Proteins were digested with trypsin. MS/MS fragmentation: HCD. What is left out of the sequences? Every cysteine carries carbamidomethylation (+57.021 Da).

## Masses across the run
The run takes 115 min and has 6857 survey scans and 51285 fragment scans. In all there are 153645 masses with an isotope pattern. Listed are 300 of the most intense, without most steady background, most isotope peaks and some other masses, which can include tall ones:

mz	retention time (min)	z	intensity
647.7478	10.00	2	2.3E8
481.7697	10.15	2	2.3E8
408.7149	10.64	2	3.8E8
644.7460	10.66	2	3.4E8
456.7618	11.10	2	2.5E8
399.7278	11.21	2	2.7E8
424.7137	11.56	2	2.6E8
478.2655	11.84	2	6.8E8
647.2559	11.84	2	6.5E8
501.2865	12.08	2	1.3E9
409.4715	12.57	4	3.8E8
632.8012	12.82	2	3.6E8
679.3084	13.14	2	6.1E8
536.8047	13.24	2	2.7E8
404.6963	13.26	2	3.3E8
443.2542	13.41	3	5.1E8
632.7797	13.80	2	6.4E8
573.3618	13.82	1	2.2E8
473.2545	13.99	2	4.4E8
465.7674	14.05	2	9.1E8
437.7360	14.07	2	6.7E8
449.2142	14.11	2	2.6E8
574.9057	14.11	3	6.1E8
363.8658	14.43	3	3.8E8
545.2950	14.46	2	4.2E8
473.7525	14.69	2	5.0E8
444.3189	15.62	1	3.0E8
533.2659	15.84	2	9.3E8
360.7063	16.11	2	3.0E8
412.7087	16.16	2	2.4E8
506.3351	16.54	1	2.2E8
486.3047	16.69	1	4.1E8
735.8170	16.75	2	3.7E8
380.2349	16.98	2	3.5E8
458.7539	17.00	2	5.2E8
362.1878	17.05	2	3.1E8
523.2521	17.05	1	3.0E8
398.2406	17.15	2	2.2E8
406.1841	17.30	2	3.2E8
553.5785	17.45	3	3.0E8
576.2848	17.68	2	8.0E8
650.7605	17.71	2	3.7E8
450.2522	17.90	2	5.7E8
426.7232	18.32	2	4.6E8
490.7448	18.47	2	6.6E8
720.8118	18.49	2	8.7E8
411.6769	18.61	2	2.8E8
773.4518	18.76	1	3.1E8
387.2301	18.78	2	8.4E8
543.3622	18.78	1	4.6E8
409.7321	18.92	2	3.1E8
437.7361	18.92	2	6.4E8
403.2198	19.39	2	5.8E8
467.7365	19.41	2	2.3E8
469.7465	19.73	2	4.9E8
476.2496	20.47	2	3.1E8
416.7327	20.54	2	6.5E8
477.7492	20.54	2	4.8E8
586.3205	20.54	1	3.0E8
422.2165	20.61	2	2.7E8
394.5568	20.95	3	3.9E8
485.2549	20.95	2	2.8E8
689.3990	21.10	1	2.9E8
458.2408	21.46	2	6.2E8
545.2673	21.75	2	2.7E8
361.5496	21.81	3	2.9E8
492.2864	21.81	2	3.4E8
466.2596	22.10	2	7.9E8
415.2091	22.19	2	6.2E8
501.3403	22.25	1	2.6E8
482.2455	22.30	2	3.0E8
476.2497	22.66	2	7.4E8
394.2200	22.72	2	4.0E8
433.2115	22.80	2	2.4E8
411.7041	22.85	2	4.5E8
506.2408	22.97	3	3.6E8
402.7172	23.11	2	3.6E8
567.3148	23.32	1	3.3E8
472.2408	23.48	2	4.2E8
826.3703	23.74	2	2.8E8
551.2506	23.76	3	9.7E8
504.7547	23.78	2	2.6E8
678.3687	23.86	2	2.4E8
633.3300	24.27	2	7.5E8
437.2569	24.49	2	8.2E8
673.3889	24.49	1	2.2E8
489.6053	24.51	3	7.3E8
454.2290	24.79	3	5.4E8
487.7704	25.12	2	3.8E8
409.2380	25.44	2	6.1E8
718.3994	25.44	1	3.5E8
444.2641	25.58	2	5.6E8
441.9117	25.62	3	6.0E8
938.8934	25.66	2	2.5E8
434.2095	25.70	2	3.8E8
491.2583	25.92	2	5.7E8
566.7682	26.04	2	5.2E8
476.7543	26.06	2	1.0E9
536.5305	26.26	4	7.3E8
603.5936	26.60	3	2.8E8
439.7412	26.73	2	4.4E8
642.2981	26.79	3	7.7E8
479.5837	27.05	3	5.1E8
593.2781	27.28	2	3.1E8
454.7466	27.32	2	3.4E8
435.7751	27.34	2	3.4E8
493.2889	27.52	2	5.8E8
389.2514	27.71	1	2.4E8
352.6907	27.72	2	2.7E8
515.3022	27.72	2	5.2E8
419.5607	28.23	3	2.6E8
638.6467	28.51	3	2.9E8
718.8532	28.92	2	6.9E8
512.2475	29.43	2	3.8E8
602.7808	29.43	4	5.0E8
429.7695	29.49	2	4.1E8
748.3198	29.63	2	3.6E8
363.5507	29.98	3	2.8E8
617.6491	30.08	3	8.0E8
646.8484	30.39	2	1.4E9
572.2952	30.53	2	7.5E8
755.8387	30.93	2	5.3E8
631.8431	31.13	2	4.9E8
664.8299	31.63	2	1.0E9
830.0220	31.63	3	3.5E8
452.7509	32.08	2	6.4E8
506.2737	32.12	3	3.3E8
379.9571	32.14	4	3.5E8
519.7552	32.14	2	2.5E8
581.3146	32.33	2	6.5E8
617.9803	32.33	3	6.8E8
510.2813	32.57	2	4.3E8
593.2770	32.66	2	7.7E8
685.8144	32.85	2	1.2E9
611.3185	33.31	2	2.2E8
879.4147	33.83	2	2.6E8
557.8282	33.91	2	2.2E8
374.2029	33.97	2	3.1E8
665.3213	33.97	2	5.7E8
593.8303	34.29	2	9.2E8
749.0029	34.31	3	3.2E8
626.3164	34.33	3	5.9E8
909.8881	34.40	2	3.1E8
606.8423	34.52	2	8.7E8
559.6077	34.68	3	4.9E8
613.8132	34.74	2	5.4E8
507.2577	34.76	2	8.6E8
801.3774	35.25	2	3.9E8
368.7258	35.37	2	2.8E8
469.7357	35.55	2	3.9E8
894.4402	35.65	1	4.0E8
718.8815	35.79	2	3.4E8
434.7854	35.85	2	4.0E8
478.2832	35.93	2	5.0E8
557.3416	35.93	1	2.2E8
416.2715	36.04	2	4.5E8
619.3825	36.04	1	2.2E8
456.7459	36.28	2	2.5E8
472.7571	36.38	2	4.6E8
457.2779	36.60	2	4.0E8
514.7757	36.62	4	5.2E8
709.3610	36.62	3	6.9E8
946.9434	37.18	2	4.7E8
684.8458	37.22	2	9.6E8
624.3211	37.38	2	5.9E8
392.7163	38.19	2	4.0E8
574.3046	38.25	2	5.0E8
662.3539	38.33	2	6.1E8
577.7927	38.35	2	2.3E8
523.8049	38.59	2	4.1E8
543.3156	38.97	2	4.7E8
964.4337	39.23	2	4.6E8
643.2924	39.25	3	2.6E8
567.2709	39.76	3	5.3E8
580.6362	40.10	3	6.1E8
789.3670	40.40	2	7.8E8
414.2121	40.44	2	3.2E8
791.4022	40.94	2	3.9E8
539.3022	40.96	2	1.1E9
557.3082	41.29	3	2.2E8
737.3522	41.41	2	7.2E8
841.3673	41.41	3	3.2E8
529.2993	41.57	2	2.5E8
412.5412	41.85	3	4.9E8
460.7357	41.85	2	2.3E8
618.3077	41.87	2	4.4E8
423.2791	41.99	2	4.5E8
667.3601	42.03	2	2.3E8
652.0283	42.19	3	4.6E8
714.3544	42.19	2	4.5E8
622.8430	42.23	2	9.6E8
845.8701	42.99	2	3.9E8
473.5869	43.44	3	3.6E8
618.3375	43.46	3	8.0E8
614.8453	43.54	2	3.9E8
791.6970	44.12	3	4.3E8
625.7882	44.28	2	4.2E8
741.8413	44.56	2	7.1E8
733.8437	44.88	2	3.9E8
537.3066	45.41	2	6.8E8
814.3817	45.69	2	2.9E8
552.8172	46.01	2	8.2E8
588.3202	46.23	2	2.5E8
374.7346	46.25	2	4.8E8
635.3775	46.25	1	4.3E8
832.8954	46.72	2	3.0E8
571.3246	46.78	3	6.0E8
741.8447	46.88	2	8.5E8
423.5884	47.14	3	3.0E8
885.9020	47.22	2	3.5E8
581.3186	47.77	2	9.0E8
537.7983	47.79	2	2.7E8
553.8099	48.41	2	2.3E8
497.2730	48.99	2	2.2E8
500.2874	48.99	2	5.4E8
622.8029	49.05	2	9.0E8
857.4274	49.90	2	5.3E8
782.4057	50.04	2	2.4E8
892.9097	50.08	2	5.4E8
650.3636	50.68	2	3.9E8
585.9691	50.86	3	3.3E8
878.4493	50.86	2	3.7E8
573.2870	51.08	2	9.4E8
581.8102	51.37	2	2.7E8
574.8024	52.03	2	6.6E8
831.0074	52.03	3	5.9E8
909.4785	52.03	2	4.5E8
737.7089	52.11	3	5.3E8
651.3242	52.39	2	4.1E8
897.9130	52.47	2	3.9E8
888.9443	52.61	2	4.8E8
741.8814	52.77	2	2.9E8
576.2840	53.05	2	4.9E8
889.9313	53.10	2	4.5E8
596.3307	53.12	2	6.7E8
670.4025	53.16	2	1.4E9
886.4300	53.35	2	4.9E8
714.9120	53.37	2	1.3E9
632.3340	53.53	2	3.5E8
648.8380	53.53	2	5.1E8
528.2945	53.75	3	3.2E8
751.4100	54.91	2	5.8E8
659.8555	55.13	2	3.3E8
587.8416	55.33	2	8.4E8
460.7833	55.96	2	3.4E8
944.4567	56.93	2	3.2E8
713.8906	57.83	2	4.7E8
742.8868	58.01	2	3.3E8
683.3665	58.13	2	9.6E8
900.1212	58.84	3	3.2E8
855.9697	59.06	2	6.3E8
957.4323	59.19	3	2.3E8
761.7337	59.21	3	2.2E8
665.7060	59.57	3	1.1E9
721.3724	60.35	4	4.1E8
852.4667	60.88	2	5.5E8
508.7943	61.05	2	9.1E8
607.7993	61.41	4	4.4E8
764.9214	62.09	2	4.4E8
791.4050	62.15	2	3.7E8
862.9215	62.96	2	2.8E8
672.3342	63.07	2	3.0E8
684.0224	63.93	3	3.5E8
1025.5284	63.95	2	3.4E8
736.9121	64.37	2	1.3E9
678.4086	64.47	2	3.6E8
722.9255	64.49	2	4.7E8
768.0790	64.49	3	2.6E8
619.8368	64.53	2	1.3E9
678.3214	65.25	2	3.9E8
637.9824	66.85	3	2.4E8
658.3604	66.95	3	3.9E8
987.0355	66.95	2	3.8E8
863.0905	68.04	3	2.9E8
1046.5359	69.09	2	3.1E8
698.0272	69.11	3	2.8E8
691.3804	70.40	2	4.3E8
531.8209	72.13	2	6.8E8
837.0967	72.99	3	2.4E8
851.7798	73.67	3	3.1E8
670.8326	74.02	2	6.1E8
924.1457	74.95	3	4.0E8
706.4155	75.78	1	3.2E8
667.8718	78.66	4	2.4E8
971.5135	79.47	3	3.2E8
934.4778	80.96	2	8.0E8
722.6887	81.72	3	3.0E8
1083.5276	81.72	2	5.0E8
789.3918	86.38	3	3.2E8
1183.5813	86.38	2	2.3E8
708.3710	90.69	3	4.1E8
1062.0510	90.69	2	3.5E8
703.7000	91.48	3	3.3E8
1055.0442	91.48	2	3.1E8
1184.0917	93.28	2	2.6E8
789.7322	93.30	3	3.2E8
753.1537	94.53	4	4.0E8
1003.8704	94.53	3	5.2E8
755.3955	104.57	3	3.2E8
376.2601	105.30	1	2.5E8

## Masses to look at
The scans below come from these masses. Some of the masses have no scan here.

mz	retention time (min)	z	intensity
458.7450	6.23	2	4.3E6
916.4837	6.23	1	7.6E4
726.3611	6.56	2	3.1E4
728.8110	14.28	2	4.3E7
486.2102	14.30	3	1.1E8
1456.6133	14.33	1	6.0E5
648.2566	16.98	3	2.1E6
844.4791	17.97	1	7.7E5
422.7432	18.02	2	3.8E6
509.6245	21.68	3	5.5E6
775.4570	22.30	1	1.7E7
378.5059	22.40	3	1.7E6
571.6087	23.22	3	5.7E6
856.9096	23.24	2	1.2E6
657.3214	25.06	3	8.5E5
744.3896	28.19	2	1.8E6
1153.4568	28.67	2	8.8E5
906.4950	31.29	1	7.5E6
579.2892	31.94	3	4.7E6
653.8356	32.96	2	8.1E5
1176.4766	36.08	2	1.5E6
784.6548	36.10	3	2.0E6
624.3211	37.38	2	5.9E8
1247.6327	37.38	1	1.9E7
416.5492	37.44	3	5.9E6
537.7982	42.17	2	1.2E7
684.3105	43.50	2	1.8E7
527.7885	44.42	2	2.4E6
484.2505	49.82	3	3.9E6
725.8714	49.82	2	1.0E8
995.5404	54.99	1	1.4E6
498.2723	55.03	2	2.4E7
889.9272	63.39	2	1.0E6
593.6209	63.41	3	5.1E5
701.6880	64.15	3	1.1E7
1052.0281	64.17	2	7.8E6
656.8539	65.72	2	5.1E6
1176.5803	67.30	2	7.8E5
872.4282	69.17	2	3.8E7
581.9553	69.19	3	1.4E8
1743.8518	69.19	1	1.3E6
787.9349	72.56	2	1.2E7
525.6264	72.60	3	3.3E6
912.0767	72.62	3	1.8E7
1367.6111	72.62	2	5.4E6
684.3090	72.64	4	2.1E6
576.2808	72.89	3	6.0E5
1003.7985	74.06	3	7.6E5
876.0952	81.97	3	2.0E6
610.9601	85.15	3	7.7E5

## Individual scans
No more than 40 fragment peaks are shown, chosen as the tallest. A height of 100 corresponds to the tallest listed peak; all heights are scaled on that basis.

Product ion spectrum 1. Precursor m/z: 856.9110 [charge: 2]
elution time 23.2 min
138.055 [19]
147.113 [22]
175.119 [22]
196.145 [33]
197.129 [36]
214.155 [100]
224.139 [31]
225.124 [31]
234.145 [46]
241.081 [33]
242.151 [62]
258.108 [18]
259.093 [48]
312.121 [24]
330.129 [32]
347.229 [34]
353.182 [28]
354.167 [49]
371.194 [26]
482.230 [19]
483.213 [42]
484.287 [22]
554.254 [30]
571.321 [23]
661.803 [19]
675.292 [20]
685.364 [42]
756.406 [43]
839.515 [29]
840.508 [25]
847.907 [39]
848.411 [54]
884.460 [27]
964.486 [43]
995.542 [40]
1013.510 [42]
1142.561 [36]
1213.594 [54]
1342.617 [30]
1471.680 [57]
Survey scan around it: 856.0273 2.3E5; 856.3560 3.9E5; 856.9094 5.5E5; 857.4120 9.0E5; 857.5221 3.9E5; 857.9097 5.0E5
Peptide call: QLEEAEEQANSHLSK [high]
What each peak is: y1 (147.113), a2 (214.155), b2-H2O (224.139), b2-NH3 (225.124), y2 (234.145), internal-EE-H2O (241.081), b2 (242.151), internal-EQ (258.108), internal-EE (259.093), internal-EEA-H2O (312.121), internal-EEA (330.129), y3 (347.229), b3-H2O (353.182), b3-NH3 (354.167), b3 (371.194), b4-H2O (482.230), b4-NH3 (483.213), y4 (484.287), b5-NH3 (554.254), y5 (571.321), b12-NH3^2 (675.292), y6 (685.364), y7 (756.406), prec-H2O^2 (847.907), prec-NH3^2 (848.411), y8 (884.460), y9 (1013.510), y10 (1142.561), y11 (1213.594), y12 (1342.617), y13 (1471.680)

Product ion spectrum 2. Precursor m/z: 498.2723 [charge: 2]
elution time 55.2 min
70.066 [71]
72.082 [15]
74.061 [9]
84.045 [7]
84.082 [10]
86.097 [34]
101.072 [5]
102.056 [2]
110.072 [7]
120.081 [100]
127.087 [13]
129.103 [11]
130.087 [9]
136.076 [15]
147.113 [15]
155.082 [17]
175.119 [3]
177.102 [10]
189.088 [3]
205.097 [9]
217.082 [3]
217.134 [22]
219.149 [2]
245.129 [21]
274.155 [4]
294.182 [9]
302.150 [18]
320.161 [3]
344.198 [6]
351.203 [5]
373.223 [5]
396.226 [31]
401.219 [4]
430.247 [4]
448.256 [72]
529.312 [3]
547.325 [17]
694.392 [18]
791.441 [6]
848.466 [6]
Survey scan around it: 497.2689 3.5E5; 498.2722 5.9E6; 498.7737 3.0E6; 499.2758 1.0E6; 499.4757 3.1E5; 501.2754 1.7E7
Peptide call: FGPFVPGFK [high]
What each peak is: Imm-P (70.066), Imm-V (72.082), Imm-K-NH3 (84.082), Imm-F (120.081), internal-GP-CO (127.087), y1-H2O (129.103), y1-NH3 (130.087), y1 (147.113), internal-GP (155.082), a2 (177.102), b2 (205.097), internal-PF-CO (217.134), internal-PF (245.129), a3 (274.155), y2 (294.182), b3 (302.150), internal-PFV (344.198), y3 (351.203), y7^2 (396.226), internal-GPFV (401.219), y4-H2O (430.247), y4 (448.256), y5 (547.325), y6 (694.392), y7 (791.441), y8 (848.466)

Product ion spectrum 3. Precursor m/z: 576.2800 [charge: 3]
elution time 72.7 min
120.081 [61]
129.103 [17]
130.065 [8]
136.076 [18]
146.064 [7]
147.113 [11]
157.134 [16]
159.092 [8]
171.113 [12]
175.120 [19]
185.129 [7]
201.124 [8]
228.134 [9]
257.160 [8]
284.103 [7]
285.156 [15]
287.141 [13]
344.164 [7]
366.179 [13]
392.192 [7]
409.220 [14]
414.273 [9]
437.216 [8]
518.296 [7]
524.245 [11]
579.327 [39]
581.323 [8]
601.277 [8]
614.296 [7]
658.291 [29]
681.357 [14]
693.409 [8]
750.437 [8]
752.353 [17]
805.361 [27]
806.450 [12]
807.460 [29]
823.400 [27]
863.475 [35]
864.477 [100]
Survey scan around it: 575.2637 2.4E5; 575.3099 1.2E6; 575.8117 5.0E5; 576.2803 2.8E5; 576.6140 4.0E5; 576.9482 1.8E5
Peptide call: DLHASLDAVFGGN(-17.03)WNK [very low] or DLHASLDAVFGGNWN(-17.03)K [very low]
What each peak is (top candidate): Imm-F (120.081), y1-H2O (129.103), y1 (147.113), Imm-W (159.092), a2 (201.124), b3 (366.179), a4 (409.220), b4 (437.216), b5 (524.245), y5 (601.277), y6 (658.291), b7 (752.353), y7 (805.361), b8 (823.400)

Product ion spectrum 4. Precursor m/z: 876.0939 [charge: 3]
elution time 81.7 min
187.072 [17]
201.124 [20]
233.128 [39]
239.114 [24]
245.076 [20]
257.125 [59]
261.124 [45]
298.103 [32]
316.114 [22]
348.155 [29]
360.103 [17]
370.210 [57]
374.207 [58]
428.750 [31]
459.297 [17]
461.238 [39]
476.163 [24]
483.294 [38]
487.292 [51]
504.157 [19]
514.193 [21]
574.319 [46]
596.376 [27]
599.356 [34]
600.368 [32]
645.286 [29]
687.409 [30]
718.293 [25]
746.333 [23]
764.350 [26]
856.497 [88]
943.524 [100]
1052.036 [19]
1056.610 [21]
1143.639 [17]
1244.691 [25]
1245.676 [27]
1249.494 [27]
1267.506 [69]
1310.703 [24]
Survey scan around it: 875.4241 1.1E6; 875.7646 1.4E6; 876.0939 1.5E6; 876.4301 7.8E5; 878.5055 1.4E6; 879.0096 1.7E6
Peptide call: AVGGQLTSMTERARAAEVCVM(+15.99)ENK picked at isotope +2 [very low] or AVGGQLTSM(+15.99)TERARAAEVCVMENK picked at isotope +2 [very low]
What each peak is (top candidate): nothing assigned

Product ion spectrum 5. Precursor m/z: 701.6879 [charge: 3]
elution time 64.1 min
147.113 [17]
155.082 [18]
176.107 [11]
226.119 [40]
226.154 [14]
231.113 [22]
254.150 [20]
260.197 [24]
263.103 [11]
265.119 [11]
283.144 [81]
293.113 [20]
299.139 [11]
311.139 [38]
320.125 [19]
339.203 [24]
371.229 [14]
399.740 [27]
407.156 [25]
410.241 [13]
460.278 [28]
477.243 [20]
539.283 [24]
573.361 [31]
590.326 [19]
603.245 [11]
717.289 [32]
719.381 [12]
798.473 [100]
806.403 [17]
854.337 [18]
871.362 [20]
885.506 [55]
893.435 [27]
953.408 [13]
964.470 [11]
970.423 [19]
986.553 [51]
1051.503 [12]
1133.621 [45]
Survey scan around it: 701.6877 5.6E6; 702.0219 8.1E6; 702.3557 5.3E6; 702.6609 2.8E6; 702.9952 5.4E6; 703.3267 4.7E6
Peptide call: FYYENPGVFTSPQLAELK [high]
What each peak is: y1 (147.113), internal-PG (155.082), internal-PQ (226.119), internal-PGV (254.150), y2 (260.197), internal-YE-CO (265.119), a2 (283.144), internal-YE (293.113), b2 (311.139), internal-PQL (339.203), y3-H2O (371.229), y7^2 (399.740), internal-YEN (407.156), internal-PQLA (410.241), y4 (460.278), internal-PQLAE (539.283), y5 (573.361), b4 (603.245), b5 (717.289), y7 (798.473), b7-NH3 (854.337), b7 (871.362), y8 (885.506), b8-NH3 (953.408), b8 (970.423), y9 (986.553), y10 (1133.621)

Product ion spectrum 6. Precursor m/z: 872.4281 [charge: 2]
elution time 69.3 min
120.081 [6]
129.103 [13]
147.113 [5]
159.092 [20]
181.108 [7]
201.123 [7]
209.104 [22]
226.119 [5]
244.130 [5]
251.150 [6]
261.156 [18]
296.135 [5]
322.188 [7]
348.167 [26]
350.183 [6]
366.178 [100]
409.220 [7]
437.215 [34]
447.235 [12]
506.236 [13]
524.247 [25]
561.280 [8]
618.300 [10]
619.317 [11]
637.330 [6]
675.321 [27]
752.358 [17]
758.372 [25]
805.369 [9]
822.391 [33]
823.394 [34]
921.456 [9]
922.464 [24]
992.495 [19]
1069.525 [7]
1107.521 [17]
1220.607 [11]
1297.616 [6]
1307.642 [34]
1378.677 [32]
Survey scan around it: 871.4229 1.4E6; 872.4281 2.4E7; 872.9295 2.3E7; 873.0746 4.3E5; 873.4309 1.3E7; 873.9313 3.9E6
Peptide call: DLHASLDAVFGGNWNK [high]
What each peak is: Imm-F (120.081), y1-H2O (129.103), y1 (147.113), Imm-W (159.092), internal-HA-CO (181.108), a2 (201.123), internal-HA (209.104), y2-NH3 (244.130), internal-LH (251.150), y2 (261.156), internal-HAS (296.135), internal-LHA (322.188), b3-H2O (348.167), b3 (366.178), a4 (409.220), b4 (437.215), y3 (447.235), b5-H2O (506.236), b5 (524.247), y4 (561.280), y5 (618.300), b6-H2O (619.317), b6 (637.330), y6 (675.321), b7 (752.358), y14^2 (758.372), y7 (822.391), b8 (823.394), y8 (921.456), b9 (922.464), y9 (992.495), b10 (1069.525), y10 (1107.521), y11 (1220.607), b13 (1297.616), y12 (1307.642), y13 (1378.677)

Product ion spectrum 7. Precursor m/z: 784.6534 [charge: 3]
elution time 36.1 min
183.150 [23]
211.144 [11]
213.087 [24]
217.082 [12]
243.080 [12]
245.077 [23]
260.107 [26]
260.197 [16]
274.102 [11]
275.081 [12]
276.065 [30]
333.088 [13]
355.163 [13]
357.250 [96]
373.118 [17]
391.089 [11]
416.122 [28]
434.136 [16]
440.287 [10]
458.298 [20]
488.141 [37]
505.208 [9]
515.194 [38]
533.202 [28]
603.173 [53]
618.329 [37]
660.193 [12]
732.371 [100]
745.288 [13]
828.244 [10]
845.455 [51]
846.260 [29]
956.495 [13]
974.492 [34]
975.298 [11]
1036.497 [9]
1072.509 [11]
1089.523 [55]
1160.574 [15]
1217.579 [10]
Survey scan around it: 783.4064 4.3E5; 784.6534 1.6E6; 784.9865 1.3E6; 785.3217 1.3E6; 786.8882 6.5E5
Peptide call: VCDGTPDCDDGADEINCTPIK [high]
What each peak is: internal-PI-CO (183.150), internal-PI (211.144), internal-PD (213.087), internal-DE-CO (217.082), internal-DE (245.077), b2 (260.107), y2 (260.197), internal-DGT (274.102), internal-NC (275.081), internal-CD (276.065), internal-CDG (333.088), y3 (357.250), internal-PDC (373.118), internal-DCD (391.089), internal-CDGT (434.136), y4-H2O (440.287), y4 (458.298), internal-PDCD (488.141), a5 (505.208), b5-H2O (515.194), b5 (533.202), internal-PDCDD (603.173), y5 (618.329), internal-PDCDDG (660.193), y6 (732.371), b7 (745.288), y7 (845.455), y8-H2O (956.495), y8 (974.492), y9-NH3 (1072.509), y9 (1089.523), y10 (1160.574), y11 (1217.579)

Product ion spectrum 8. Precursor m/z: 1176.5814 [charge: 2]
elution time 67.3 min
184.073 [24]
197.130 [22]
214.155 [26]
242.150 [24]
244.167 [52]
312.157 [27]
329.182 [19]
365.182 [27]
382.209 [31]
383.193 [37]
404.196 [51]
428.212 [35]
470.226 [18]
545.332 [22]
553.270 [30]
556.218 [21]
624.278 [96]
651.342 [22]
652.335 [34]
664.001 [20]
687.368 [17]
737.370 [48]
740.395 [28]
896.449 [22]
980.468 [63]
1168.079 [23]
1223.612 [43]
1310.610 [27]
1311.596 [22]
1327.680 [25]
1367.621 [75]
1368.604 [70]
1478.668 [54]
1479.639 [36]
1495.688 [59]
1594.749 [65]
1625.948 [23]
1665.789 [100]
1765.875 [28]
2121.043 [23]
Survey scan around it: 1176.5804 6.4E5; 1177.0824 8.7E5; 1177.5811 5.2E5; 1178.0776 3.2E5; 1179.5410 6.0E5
Peptide call: QLSASTVAVQGSGWGWLGYCPK [high]
What each peak is: a2 (214.155), b2 (242.150), y2 (244.167), b3-NH3 (312.157), b3 (329.182), b4-H2O (382.209), b4-NH3 (383.193), y3 (404.196), b5-NH3 (470.226), y5 (624.278), b7 (687.368), y6 (737.370), b8-H2O (740.395), y8 (980.468), y11 (1310.610), y12 (1367.621), y13-NH3 (1478.668), y13 (1495.688), y14 (1594.749), y15 (1665.789)

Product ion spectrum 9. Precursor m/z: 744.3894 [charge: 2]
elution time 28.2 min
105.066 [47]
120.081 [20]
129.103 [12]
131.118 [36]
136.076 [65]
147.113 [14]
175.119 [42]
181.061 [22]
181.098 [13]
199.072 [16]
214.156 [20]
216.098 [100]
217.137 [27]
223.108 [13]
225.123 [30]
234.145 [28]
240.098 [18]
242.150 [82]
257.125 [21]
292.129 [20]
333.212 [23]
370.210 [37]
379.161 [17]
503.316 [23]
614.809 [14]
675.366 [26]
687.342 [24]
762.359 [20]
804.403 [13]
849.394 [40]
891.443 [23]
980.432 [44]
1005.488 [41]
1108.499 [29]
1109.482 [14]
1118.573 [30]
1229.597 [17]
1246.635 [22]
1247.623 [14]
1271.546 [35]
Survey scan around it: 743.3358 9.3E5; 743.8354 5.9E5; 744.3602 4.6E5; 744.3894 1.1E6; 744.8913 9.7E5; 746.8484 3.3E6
Peptide call: IQQINSEGDGLVSK [high]
What each peak is: y1-H2O (129.103), y1 (147.113), a2 (214.156), b2-NH3 (225.123), y2 (234.145), b2 (242.150), y3 (333.212), b3 (370.210), y5 (503.316), y12-H2O^2 (614.809), y7 (675.366), y8 (804.403), y9 (891.443), y10 (1005.488), y11 (1118.573), y12-NH3 (1229.597), y12 (1246.635)

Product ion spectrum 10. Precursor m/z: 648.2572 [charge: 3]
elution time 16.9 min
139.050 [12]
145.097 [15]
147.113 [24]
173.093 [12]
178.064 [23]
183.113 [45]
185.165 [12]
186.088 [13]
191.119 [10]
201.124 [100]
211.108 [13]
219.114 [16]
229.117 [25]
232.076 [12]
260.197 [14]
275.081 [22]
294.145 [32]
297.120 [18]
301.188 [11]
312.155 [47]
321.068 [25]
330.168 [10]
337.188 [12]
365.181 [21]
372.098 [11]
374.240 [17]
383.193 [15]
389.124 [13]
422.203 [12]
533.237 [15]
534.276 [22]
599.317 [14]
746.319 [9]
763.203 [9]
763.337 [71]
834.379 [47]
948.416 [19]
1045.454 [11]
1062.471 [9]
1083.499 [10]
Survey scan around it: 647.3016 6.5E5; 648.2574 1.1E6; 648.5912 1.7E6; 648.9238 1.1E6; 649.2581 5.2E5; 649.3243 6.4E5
Peptide call: EVTACCCNNADNCNLK [high]
What each peak is: internal-TA-CO (145.097), y1 (147.113), internal-TA (173.093), internal-NA (186.088), a2 (201.124), b2-H2O (211.108), b2 (229.117), internal-AC (232.076), y2 (260.197), internal-CN (275.081), b3-H2O (312.155), internal-CC (321.068), b3 (330.168), y3 (374.240), b4-H2O (383.193), internal-CNN (389.124), y4 (534.276), y6-NH3 (746.319), y6 (763.337), y7 (834.379), y8 (948.416), y9-NH3 (1045.454), y9 (1062.471)

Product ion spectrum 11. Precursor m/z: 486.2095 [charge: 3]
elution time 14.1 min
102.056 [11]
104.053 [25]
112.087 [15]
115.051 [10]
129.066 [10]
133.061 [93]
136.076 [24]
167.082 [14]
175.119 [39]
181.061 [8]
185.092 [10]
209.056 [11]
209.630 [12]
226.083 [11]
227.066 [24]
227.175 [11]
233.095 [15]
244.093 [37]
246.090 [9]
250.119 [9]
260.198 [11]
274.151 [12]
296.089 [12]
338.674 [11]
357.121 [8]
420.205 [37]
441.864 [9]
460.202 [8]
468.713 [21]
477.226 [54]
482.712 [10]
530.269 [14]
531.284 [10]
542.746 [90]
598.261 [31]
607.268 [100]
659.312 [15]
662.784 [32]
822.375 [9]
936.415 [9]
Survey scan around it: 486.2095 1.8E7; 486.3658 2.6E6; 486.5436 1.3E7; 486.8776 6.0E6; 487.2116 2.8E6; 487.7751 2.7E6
Peptide call: DQEMNYEESRR [high]
What each peak is: Imm-E (102.056), Imm-M (104.053), Imm-R-NH3 (112.087), Imm-Y (136.076), y1 (175.119), y3^2 (209.630), b2-H2O (226.083), b2-NH3 (227.066), b2 (244.093), internal-MN (246.090), y4^2 (274.151), y5^2 (338.674), y6^2 (420.205), y7-NH3^2 (468.713), y7^2 (477.226), y4-NH3 (530.269), y8^2 (542.746), y9-H2O^2 (598.261), y9^2 (607.268), y5-NH3 (659.312), y10-NH3^2 (662.784), y6-NH3 (822.375), y7-NH3 (936.415)

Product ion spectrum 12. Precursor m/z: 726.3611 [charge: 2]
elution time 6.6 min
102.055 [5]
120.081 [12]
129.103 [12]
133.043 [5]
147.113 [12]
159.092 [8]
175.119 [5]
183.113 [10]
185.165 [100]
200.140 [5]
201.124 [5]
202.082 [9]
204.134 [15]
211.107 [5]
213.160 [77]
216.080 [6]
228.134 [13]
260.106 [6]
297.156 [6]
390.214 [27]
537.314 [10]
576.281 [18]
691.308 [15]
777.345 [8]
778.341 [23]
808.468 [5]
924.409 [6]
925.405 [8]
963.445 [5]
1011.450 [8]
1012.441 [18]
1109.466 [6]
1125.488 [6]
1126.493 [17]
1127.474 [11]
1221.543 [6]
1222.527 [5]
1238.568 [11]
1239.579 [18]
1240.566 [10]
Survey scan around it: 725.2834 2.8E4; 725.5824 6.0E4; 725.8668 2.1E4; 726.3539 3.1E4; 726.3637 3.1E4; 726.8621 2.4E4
Peptide call: IVLNSFSN(+0.98)GEWGK [high]
What each peak is: Imm-E (102.055), Imm-F (120.081), y1-H2O (129.103), y1 (147.113), Imm-W (159.092), a2 (185.165), internal-LN-CO (200.140), internal-NS (202.082), y2 (204.134), b2 (213.160), internal-LN (228.134), y3 (390.214), y5 (576.281), y6 (691.308), y7 (778.341), y8 (925.405), y9 (1012.441), y10-NH3 (1109.466), y10 (1126.493), y11-H2O (1221.543), y11-NH3 (1222.527), y11 (1239.579)

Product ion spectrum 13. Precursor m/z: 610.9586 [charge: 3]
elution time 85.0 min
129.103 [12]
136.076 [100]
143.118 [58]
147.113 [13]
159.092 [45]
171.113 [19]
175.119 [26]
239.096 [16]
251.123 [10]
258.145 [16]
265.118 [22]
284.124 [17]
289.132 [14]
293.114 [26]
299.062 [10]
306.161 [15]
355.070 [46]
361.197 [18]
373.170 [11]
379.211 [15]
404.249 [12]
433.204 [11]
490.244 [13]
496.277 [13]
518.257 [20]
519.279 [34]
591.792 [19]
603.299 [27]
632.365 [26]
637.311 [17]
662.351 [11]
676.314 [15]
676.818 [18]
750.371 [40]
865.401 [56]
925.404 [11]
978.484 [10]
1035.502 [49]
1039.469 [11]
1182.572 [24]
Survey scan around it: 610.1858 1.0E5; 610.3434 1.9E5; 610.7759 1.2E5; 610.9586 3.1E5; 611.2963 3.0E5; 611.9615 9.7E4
Peptide call: GIYEWFGIDFSHFGR [high]
What each peak is: Imm-Y (136.076), a2 (143.118), Imm-W (159.092), b2 (171.113), y1 (175.119), internal-YE-CO (265.118), internal-YE (293.114), y3-H2O (361.197), y3 (379.211), y7^2 (433.204), y9^2 (518.257), y10^2 (591.792), y5 (603.299), y11-NH3^2 (676.314), y11-NH3^2 isotope (676.818), y6 (750.371), y7 (865.401), y8 (978.484), y9 (1035.502), y10 (1182.572)

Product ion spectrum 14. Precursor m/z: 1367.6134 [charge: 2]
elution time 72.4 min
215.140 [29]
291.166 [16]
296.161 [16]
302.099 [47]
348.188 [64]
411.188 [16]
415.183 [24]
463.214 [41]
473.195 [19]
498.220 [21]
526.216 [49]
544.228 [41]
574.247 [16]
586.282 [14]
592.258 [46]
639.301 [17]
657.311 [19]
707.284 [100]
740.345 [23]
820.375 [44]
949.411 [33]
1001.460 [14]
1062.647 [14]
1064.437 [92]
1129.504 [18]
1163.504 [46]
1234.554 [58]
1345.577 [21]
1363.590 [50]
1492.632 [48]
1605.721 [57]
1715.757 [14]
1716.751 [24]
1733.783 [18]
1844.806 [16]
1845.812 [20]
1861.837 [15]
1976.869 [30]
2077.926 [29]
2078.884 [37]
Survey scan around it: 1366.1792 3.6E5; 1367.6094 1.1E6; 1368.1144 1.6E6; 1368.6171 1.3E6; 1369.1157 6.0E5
Peptide call: EIADDLTDQQLEEAVDEIDEDGSGK [high]
What each peak is: a2 (215.140), y3 (291.166), b3-H2O (296.161), internal-ADD (302.099), y4 (348.188), b4-H2O (411.188), internal-IADD (415.183), y5 (463.214), b5-H2O (526.216), b5 (544.228), y6-H2O (574.247), y6 (592.258), b6-H2O (639.301), b6 (657.311), y7 (707.284), b7-H2O (740.345), y8 (820.375), y9 (949.411), b9 (1001.460), y10 (1064.437), b10 (1129.504), y11 (1163.504), y12 (1234.554), y13-H2O (1345.577), y13 (1363.590), y14 (1492.632), y15 (1605.721), y16-H2O (1715.757), y16-NH3 (1716.751), y16 (1733.783), y17-NH3 (1844.806), y17-NH3 isotope (1845.812), y17 (1861.837), y18 (1976.869), y19 (2077.926)

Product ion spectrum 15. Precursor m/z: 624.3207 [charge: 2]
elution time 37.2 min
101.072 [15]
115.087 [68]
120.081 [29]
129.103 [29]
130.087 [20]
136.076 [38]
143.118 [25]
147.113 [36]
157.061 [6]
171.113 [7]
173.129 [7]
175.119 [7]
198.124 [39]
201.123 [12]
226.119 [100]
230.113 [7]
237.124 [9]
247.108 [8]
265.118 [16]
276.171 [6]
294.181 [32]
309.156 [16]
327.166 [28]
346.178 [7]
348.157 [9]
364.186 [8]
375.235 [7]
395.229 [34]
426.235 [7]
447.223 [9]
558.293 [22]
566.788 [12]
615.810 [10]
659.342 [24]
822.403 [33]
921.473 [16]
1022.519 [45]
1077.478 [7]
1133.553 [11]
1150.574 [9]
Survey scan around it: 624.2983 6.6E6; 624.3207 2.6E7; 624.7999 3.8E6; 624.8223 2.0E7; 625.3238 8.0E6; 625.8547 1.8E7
Peptide call: PQTVYTYTFK [high]
What each peak is: Imm-Q (101.072), Imm-F (120.081), y1-H2O (129.103), y1-NH3 (130.087), Imm-Y (136.076), y1 (147.113), internal-TV-CO (173.129), a2 (198.124), internal-TV (201.123), b2 (226.119), internal-QT (230.113), internal-YT-CO (237.124), internal-YT-H2O (247.108), internal-YT (265.118), y2-H2O (276.171), y2 (294.181), b3-H2O (309.156), b3 (327.166), internal-TVY-H2O (346.178), internal-TVY (364.186), y3 (395.229), b4 (426.235), y4 (558.293), y9-H2O^2 (566.788), prec-NH3^2 (615.810), y5 (659.342), y6 (822.403), y7 (921.473), y8 (1022.519), y9-NH3 (1133.553), y9 (1150.574)

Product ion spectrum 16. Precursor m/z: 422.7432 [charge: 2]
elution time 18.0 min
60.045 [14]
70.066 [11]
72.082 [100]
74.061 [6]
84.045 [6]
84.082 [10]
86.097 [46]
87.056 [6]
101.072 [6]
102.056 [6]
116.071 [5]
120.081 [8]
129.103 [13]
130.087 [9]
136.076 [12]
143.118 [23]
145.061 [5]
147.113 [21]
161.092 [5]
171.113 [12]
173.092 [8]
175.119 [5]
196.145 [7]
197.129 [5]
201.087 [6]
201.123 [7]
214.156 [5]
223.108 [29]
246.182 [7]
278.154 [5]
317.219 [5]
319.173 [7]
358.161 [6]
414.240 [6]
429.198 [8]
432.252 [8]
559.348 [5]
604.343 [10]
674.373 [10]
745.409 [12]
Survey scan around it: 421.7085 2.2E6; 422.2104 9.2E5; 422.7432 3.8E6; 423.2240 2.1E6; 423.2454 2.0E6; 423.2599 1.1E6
Peptide call: VADIEAVK [high]
What each peak is: Imm-V (72.082), Imm-E-H2O (84.045), Imm-K-NH3 (84.082), Imm-L/I (86.097), Imm-E (102.056), y1-H2O (129.103), y1-NH3 (130.087), a2 (143.118), y1 (147.113), b2 (171.113), internal-EA-CO (173.092), internal-EA (201.087), y2 (246.182), y3 (317.219), internal-DIE (358.161), internal-ADIE (429.198), y5 (559.348), y6 (674.373), y7 (745.409)

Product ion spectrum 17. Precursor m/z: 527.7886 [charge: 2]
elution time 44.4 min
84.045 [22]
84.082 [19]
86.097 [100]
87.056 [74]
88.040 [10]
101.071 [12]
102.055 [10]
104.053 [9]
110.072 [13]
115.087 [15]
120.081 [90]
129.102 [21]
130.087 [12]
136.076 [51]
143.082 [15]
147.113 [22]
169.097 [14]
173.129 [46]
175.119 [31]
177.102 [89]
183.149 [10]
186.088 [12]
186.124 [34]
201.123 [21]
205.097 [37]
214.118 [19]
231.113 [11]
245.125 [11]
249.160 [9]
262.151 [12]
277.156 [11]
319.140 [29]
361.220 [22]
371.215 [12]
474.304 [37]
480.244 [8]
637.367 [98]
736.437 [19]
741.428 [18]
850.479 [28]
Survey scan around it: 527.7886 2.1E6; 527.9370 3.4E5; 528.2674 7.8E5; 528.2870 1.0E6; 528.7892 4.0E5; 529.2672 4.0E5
Peptide call: GFNVYIVSR [high]
What each peak is: Imm-L/I (86.097), Imm-N (87.056), Imm-F (120.081), Imm-Y (136.076), y1 (175.119), a2 (177.102), internal-NV-CO (186.124), b2 (205.097), internal-NV (214.118), y2-NH3 (245.125), internal-YI-CO (249.160), y2 (262.151), internal-YI (277.156), b3 (319.140), y3 (361.220), y4 (474.304), y5 (637.367), y6 (736.437), y7 (850.479)

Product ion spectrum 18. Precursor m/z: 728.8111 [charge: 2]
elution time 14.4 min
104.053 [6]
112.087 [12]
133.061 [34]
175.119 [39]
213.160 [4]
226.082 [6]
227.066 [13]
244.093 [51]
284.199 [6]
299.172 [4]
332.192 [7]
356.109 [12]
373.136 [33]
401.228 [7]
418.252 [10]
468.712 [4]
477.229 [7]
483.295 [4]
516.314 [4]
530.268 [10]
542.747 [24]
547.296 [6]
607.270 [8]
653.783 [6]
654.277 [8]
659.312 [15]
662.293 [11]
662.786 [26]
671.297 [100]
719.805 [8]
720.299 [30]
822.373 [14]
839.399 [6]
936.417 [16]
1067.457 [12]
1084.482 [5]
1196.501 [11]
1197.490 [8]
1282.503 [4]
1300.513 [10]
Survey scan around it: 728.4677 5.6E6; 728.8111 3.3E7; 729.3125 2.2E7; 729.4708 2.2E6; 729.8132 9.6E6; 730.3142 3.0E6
Same neutral mass as scan 11, in a different charge state and at about the same time. Shared peaks include scan 11's b2, y1, y7^2, y8^2 and y9^2.
Peptide call: DQEMNYEESRR [high]
What each peak is: Imm-M (104.053), Imm-R-NH3 (112.087), y1 (175.119), b2-H2O (226.082), b2-NH3 (227.066), b2 (244.093), b3-NH3 (356.109), b3 (373.136), y3-NH3 (401.228), y3 (418.252), y7-NH3^2 (468.712), y7^2 (477.229), y4-NH3 (530.268), y8^2 (542.747), y4 (547.296), y9^2 (607.270), y5-NH3 (659.312), y10-H2O^2 (662.293), y10-NH3^2 (662.786), y10^2 (671.297), prec-H2O^2 (719.805), prec-NH3^2 (720.299), y6-NH3 (822.373), y6 (839.399), y7-NH3 (936.417), y8-NH3 (1067.457), y8 (1084.482), y9-NH3 (1196.501), b10 (1282.503)

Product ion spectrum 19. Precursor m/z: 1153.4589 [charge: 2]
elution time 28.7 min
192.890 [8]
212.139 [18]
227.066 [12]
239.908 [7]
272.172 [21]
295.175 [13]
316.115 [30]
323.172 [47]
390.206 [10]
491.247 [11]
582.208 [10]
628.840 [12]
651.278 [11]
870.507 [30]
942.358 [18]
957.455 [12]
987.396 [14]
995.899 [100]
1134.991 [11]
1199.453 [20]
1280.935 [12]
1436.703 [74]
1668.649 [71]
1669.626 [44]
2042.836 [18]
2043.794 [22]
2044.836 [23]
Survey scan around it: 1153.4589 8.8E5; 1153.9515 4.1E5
Peptide call: (+42.01)-SDAPPQPENEQECMCTQDK [fairly high]
What each peak is: b2-H2O (227.066), b3 (316.115), internal-PPQ (323.172), y4 (491.247), y5 (651.278), y7 (942.358), y16-NH3^2 (987.396), y16^2 (995.899), y9 (1199.453), y13 (1668.649)

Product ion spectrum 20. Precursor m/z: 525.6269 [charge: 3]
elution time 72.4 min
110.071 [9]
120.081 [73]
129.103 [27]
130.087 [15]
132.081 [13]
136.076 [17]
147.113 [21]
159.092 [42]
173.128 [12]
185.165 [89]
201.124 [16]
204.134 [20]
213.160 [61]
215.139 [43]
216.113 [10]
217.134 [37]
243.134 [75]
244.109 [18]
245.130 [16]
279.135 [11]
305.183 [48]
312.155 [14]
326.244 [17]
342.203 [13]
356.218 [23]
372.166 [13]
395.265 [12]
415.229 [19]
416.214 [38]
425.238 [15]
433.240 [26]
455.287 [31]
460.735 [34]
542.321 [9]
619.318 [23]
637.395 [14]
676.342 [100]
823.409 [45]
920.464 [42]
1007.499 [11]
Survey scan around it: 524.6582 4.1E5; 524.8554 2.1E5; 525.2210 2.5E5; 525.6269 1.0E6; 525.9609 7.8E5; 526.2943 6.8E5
Peptide call: LVLELSPFGWQTGK [high]
What each peak is: Imm-F (120.081), y1-H2O (129.103), y1-NH3 (130.087), y1 (147.113), Imm-W (159.092), internal-LS-CO (173.128), a2 (185.165), internal-LS (201.124), y2 (204.134), b2 (213.160), internal-LE-CO (215.139), internal-GW-CO (216.113), internal-PF-CO (217.134), internal-LE (243.134), internal-GW (244.109), internal-PF (245.130), y3 (305.183), b3 (326.244), internal-VLE (342.203), internal-LEL (356.218), internal-GWQ (372.166), y4-H2O (415.229), y4-NH3 (416.214), y4 (433.240), b4 (455.287), y8^2 (460.735), y5 (619.318), b6-H2O (637.395), y6 (676.342), y7 (823.409), y8 (920.464), y9 (1007.499)

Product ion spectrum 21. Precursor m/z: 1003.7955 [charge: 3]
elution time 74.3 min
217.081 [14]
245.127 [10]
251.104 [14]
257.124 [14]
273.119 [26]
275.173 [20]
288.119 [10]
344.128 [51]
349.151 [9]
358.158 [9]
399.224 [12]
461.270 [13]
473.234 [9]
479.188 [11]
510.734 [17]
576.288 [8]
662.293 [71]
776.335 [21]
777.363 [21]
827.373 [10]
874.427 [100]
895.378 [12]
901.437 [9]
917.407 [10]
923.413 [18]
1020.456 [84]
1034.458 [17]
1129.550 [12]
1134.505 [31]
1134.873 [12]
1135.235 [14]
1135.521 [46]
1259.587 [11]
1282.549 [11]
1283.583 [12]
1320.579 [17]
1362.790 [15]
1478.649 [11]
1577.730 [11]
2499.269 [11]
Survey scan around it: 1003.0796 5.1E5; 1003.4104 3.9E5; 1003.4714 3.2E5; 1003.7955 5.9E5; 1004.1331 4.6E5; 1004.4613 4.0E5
Peptide call: SGQISSDELQTALSNGTWNPFNPETCR [fairly high]
What each peak is: a3 (245.127), b3 (273.119), internal-DEL (358.158), b5 (473.234), y8^2 (510.734), y5 (662.293), y6 (776.335), y7 (923.413), y8 (1020.456), y9 (1134.505), y10 (1320.579), y12 (1478.649)

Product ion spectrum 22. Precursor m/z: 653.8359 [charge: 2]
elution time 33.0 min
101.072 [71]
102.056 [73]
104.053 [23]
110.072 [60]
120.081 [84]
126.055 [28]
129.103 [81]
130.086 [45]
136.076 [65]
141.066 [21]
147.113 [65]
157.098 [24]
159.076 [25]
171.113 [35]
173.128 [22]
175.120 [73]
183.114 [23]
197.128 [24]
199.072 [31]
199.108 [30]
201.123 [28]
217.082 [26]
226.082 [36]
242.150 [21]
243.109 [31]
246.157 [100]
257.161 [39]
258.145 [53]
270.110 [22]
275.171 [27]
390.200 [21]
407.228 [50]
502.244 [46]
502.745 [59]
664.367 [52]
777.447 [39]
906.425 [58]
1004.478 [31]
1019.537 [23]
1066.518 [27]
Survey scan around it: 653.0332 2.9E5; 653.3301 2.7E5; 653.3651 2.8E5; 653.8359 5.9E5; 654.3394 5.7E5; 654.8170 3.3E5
Peptide call: ASENQIEFIQK [high]
What each peak is: Imm-Q (101.072), Imm-E (102.056), Imm-F (120.081), y1-H2O (129.103), y1-NH3 (130.086), b2-H2O (141.066), y1 (147.113), b2 (159.076), y2-H2O (257.161), y2-NH3 (258.145), b3-H2O (270.110), y2 (275.171), internal-IEF (390.200), y5 (664.367), y6 (777.447), y8 (1019.537)

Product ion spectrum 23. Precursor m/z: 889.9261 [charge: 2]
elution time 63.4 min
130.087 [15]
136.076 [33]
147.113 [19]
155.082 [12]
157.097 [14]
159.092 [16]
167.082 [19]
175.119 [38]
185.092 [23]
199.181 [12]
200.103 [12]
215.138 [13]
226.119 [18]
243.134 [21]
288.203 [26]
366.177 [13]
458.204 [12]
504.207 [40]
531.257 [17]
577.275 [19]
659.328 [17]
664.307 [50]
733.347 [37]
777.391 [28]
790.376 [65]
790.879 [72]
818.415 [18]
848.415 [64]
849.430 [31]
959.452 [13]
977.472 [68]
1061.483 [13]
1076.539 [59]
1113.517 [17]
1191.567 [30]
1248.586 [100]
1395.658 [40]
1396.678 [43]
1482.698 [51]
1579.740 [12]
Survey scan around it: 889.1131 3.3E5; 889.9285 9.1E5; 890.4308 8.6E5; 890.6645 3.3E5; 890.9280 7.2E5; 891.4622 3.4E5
Peptide call: AGAPSFGDVEALSCELR [high]
What each peak is: internal-PS-CO (157.097), internal-PS-H2O (167.082), y1 (175.119), internal-PS (185.092), b3 (200.103), internal-EL-CO (215.138), internal-GAP (226.119), internal-EL (243.134), y2 (288.203), b5-H2O (366.177), internal-PSFGD (504.207), b6 (531.257), y4 (577.275), y5 (664.307), y6 (777.391), y14^2 (790.376), y14^2 isotope (790.879), y8 (977.472), y9 (1076.539), y10 (1191.567), y11 (1248.586), y12 (1395.658), y13 (1482.698), y14 (1579.740)

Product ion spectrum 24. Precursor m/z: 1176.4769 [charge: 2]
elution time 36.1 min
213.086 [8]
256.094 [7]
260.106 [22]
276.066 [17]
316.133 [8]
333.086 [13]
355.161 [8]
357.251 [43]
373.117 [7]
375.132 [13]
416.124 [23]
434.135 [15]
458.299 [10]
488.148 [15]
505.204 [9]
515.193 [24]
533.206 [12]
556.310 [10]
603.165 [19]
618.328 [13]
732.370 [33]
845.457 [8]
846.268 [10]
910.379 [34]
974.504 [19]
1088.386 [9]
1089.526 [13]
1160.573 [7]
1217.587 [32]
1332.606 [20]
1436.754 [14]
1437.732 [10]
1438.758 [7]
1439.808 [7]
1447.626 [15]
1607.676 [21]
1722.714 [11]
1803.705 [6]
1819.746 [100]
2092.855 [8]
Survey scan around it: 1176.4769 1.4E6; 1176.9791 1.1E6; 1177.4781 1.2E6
The same neutral mass as scan 7, in a different charge state and at about the same time. Shared peaks include scan 7's y4, y5, y6, y7, y8, y9, y10 and y11.
Peptide call: VCDGTPDCDDGADEINCTPIK [high]
What each peak is: internal-PD (213.086), b2 (260.106), internal-CD (276.066), internal-CDG (333.086), y3 (357.251), internal-PDC (373.117), b3 (375.132), internal-CDGT (434.135), y4 (458.299), internal-PDCD (488.148), b5-H2O (515.193), b5 (533.206), y5 (618.328), y6 (732.370), y7 (845.457), y16^2 (910.379), y8 (974.504), y9 (1089.526), y10 (1160.573), y11 (1217.587), y12 (1332.606), y13 (1447.626), y14 (1607.676), y15 (1722.714), y16 (1819.746), y19 (2092.855)

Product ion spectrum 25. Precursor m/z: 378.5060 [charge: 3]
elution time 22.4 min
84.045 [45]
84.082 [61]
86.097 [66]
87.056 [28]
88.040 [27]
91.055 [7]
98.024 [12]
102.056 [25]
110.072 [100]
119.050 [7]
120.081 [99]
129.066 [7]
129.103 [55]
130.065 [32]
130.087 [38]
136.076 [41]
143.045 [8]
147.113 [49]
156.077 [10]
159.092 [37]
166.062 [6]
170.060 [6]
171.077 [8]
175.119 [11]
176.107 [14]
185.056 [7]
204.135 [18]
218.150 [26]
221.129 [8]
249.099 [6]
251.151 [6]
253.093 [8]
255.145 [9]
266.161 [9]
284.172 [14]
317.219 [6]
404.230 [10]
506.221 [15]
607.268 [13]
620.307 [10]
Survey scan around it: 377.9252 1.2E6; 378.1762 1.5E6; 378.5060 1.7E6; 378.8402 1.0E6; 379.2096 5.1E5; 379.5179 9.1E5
Peptide call: NDFHSEWAK [high]
What each peak is: Imm-E-H2O (84.045), Imm-K-NH3 (84.082), a1 (87.056), Imm-D (88.040), Imm-E (102.056), Imm-H (110.072), Imm-F (120.081), y1-H2O (129.103), y1-NH3 (130.087), y1 (147.113), Imm-W (159.092), y2 (218.150), y3 (404.230), y5 (620.307)

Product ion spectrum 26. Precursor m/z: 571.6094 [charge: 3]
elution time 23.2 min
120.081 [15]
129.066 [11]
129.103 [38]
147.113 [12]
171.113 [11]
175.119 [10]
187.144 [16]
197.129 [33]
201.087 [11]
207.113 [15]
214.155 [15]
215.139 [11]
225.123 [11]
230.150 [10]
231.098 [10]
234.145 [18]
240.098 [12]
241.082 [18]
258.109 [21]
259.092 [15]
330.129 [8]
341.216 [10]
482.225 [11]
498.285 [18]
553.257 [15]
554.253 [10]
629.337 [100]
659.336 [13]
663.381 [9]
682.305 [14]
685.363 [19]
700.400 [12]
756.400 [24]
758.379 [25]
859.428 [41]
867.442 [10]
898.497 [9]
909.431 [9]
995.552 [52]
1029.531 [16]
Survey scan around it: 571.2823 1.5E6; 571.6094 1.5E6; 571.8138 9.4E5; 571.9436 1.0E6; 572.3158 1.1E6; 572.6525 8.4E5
Same neutral mass as scan 1, in a different charge state and at about the same time. Recurring here: scan 1's y1, y2, y6 and y7.
Peptide call: QLEEAEEQANSHLSK [fairly high]
What each peak is: y1-H2O (129.103), y1 (147.113), a2 (214.155), b2-NH3 (225.123), y2 (234.145), internal-EEA (330.129), b4-H2O (482.225), b5-H2O (553.257), b5-NH3 (554.253), b6-H2O (682.305), y6 (685.363), y7 (756.400), y8-NH3 (867.442)

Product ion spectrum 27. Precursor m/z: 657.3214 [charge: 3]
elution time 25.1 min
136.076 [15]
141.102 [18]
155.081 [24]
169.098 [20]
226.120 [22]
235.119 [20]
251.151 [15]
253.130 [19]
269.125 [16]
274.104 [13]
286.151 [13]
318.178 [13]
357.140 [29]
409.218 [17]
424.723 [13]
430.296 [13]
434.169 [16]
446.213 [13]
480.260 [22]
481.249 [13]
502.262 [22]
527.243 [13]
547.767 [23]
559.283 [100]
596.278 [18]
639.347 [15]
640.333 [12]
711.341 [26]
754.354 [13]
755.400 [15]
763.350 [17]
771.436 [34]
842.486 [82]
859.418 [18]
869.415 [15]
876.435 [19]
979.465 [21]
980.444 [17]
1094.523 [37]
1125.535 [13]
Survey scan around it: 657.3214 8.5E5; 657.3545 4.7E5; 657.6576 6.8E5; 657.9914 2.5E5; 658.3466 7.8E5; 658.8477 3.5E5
Peptide call: GPNQAASHLPQSASGSNIHP [fairly high]
What each peak is: b2 (155.081), y2-H2O (235.119), y2 (253.130), b3 (269.125), internal-ASHL (409.218), y4 (480.260), y11^2 (547.767), y7 (711.341), b8 (763.350), b18^2 (859.418), y9 (869.415), b9 (876.435), y10-H2O (979.465), y10-NH3 (980.444), y11 (1094.523)

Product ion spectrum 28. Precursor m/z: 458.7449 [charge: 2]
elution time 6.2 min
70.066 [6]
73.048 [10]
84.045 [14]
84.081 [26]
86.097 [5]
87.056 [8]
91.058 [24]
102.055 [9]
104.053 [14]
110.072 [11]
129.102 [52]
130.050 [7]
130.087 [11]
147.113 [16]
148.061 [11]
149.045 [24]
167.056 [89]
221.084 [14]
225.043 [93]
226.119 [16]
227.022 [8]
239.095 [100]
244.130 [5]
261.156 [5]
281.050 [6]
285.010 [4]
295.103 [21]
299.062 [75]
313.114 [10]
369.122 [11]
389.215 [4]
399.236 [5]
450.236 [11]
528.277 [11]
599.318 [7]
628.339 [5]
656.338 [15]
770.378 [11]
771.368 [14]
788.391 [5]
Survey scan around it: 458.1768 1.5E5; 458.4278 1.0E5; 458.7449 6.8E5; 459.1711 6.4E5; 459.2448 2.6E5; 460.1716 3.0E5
Peptide call: RLEEAGNK [fairly high]
What each peak is: Imm-E-H2O (84.045), Imm-K-NH3 (84.081), Imm-L/I (86.097), Imm-N (87.056), Imm-E (102.055), y1-H2O (129.102), y1-NH3 (130.087), y1 (147.113), y2-NH3 (244.130), y2 (261.156), y4 (389.215), b3 (399.236), prec-NH3^2 (450.236), b4 (528.277), b5 (599.318), a6 (628.339), b6 (656.338), b7 (770.378)

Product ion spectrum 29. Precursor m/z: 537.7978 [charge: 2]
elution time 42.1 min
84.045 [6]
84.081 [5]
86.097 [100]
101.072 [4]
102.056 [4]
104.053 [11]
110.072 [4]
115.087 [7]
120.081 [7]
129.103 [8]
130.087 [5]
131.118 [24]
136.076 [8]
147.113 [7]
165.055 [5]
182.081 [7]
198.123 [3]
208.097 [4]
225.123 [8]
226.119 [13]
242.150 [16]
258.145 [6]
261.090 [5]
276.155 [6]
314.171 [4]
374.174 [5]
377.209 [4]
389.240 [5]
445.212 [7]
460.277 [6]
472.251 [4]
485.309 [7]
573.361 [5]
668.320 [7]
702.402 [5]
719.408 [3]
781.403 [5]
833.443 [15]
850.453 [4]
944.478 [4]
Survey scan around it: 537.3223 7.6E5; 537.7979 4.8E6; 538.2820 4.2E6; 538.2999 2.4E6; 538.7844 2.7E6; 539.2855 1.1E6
Peptide call: LQMELAIEK [high]
What each peak is: Imm-E-H2O (84.045), Imm-K-NH3 (84.081), Imm-L/I (86.097), Imm-Q (101.072), Imm-E (102.056), Imm-M (104.053), y1-H2O (129.103), y1-NH3 (130.087), y1 (147.113), b2-NH3 (225.123), b2 (242.150), y2-H2O (258.145), internal-ME (261.090), y2 (276.155), internal-ELA (314.171), internal-MEL (374.174), y3 (389.240), internal-MELA (445.212), y4 (460.277), y8-H2O^2 (472.251), y5 (573.361), y6 (702.402), y7 (833.443), y8-NH3 (944.478)

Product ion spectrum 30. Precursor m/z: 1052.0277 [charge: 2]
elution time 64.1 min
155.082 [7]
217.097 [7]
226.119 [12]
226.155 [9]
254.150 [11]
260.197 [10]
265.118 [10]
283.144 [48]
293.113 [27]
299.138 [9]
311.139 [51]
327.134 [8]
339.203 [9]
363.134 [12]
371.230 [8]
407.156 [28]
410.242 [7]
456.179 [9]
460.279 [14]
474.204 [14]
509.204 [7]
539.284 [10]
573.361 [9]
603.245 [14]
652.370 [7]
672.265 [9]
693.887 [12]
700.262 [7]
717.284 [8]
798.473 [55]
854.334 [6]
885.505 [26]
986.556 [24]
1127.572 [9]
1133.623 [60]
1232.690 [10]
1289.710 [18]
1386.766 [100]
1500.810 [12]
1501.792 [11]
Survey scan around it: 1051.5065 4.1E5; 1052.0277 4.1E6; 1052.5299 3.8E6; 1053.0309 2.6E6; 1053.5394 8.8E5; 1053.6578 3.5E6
The same neutral mass as scan 5, at another charge and at about the same time. Recurring here: scan 5's b5, y2, y4, y5, y7, y8, y9 and y10.
Peptide call: FYYENPGVFTSPQLAELK [high]
What each peak is: internal-PG (155.082), internal-PQ (226.119), internal-PGV (254.150), y2 (260.197), internal-YE-CO (265.118), a2 (283.144), internal-YE (293.113), internal-YY-CO (299.138), b2 (311.139), internal-YY (327.134), internal-PQL (339.203), y3-H2O (371.230), internal-YEN (407.156), internal-PQLA (410.242), internal-YYE (456.179), y4 (460.279), b3 (474.204), internal-PQLAE (539.284), y5 (573.361), b4 (603.245), internal-PQLAEL (652.370), y13^2 (693.887), b5-NH3 (700.262), b5 (717.284), y7 (798.473), b7-NH3 (854.334), y8 (885.505), y9 (986.556), y10 (1133.623), y11 (1232.690), y12 (1289.710), y13 (1386.766), y14 (1500.810)

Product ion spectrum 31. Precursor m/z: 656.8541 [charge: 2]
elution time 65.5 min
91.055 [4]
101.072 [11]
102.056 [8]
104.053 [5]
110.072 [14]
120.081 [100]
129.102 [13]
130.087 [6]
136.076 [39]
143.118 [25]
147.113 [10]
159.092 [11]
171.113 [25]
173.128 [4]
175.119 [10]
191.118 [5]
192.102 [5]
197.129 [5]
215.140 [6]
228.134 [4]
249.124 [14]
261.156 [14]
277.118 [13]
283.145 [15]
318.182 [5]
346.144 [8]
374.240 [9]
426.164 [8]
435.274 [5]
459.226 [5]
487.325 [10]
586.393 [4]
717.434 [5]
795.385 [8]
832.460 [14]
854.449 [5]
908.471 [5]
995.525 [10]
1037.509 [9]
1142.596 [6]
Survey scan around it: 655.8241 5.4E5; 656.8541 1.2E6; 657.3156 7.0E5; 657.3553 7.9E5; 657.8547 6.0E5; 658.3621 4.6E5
Peptide call: VAFYDMVLLNK [high]
What each peak is: Imm-M (104.053), Imm-F (120.081), y1-H2O (129.102), y1-NH3 (130.087), Imm-Y (136.076), a2 (143.118), y1 (147.113), b2 (171.113), internal-LN (228.134), y2 (261.156), b3 (318.182), internal-DMV (346.144), y3 (374.240), internal-FYD (426.164), internal-DMVL (459.226), y4 (487.325), y5 (586.393), y6 (717.434), y7 (832.460), y8 (995.525), y9 (1142.596)
Further peaks fit a co-eluting peptide: FEELNMDLFR/2 at m/z 657.31, with y1 (175.119), b2 (277.118), y3 (435.274), y6 (795.385), y7 (908.471), y8 (1037.509)

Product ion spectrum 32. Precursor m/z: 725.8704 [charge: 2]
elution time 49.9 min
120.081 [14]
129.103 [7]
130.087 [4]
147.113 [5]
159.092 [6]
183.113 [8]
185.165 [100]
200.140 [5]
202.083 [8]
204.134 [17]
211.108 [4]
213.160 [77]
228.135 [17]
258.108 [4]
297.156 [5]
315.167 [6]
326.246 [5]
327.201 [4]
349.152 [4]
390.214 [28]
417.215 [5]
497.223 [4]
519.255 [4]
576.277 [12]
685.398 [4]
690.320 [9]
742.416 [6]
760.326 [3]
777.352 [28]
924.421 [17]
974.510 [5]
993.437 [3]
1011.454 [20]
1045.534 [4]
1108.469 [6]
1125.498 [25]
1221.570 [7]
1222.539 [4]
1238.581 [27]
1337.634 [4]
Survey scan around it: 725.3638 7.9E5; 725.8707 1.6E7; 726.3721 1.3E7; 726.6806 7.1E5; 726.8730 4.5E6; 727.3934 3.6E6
Relative to scan 12, the neutral mass is about 0.98 Da lighter. Shared peaks include that scan's b2, y1, y2, y3 and y5. Shifted by that mass: that scan's y6 to 690.320, y7 to 777.352, y8 to 924.421, y9 to 1011.454, y10 to 1125.498.
Peptide call: IVLNSFSNGEWGK [high]
What each peak is: Imm-F (120.081), y1-H2O (129.103), y1-NH3 (130.087), y1 (147.113), Imm-W (159.092), a2 (185.165), internal-LN-CO (200.140), internal-NS (202.083), y2 (204.134), b2 (213.160), internal-LN (228.135), internal-LNS-H2O (297.156), internal-LNS (315.167), b3 (326.246), internal-VLN (327.201), internal-NSF (349.152), y3 (390.214), y9-H2O^2 (497.223), y4 (519.255), y5 (576.277), y6 (690.320), y7-NH3 (760.326), y7 (777.352), y8 (924.421), y9-H2O (993.437), y9 (1011.454), y10-NH3 (1108.469), y10 (1125.498), y11 (1238.581)

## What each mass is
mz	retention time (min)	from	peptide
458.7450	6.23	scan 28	RLEEAGNK
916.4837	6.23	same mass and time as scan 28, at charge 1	RLEEAGNK
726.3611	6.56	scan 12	IVLNSFSN(+0.98)GEWGK
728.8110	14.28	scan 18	DQEMNYEESRR
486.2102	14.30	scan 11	DQEMNYEESRR
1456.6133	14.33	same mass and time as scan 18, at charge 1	DQEMNYEESRR
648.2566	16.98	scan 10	EVTACCCNNADNCNLK
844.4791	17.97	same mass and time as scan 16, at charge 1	VADIEAVK
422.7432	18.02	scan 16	VADIEAVK
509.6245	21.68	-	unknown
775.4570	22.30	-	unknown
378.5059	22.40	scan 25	NDFHSEWAK
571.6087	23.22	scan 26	QLEEAEEQANSHLSK
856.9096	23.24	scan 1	QLEEAEEQANSHLSK
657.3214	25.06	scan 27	GPNQAASHLPQSASGSNIHP
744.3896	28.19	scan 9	IQQINSEGDGLVSK
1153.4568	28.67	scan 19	(+42.01)-SDAPPQPENEQECMCTQDK
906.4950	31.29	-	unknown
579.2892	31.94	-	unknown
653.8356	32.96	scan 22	ASENQIEFIQK
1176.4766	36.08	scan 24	VCDGTPDCDDGADEINCTPIK
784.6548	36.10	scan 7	VCDGTPDCDDGADEINCTPIK
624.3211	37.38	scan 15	PQTVYTYTFK
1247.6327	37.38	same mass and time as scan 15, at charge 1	PQTVYTYTFK
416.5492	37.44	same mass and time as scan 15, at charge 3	PQTVYTYTFK
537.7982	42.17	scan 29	LQMELAIEK
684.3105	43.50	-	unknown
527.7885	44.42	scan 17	GFNVYIVSR
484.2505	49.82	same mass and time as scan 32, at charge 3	IVLNSFSNGEWGK
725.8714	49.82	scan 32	IVLNSFSNGEWGK
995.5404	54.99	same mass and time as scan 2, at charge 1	FGPFVPGFK
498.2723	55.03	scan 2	FGPFVPGFK
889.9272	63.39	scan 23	AGAPSFGDVEALSCELR
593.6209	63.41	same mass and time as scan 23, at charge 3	AGAPSFGDVEALSCELR
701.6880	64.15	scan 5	FYYENPGVFTSPQLAELK
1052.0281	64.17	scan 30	FYYENPGVFTSPQLAELK
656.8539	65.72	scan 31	VAFYDMVLLNK
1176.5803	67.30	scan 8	QLSASTVAVQGSGWGWLGYCPK
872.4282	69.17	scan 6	DLHASLDAVFGGNWNK
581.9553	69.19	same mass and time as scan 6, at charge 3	DLHASLDAVFGGNWNK
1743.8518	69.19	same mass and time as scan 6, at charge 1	DLHASLDAVFGGNWNK
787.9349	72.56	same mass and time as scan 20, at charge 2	LVLELSPFGWQTGK
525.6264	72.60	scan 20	LVLELSPFGWQTGK
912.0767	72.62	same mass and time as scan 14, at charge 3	EIADDLTDQQLEEAVDEIDEDGSGK
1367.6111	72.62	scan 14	EIADDLTDQQLEEAVDEIDEDGSGK
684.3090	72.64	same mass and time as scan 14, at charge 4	EIADDLTDQQLEEAVDEIDEDGSGK
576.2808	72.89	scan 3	DLHASLDAVFGGN(-17.03)WNK (only a guess)
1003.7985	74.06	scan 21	SGQISSDELQTALSNGTWNPFNPETCR
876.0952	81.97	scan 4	AVGGQLTSMTERARAAEVCVM(+15.99)ENK picked at isotope +2 (only a guess)
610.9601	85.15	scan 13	GIYEWFGIDFSHFGR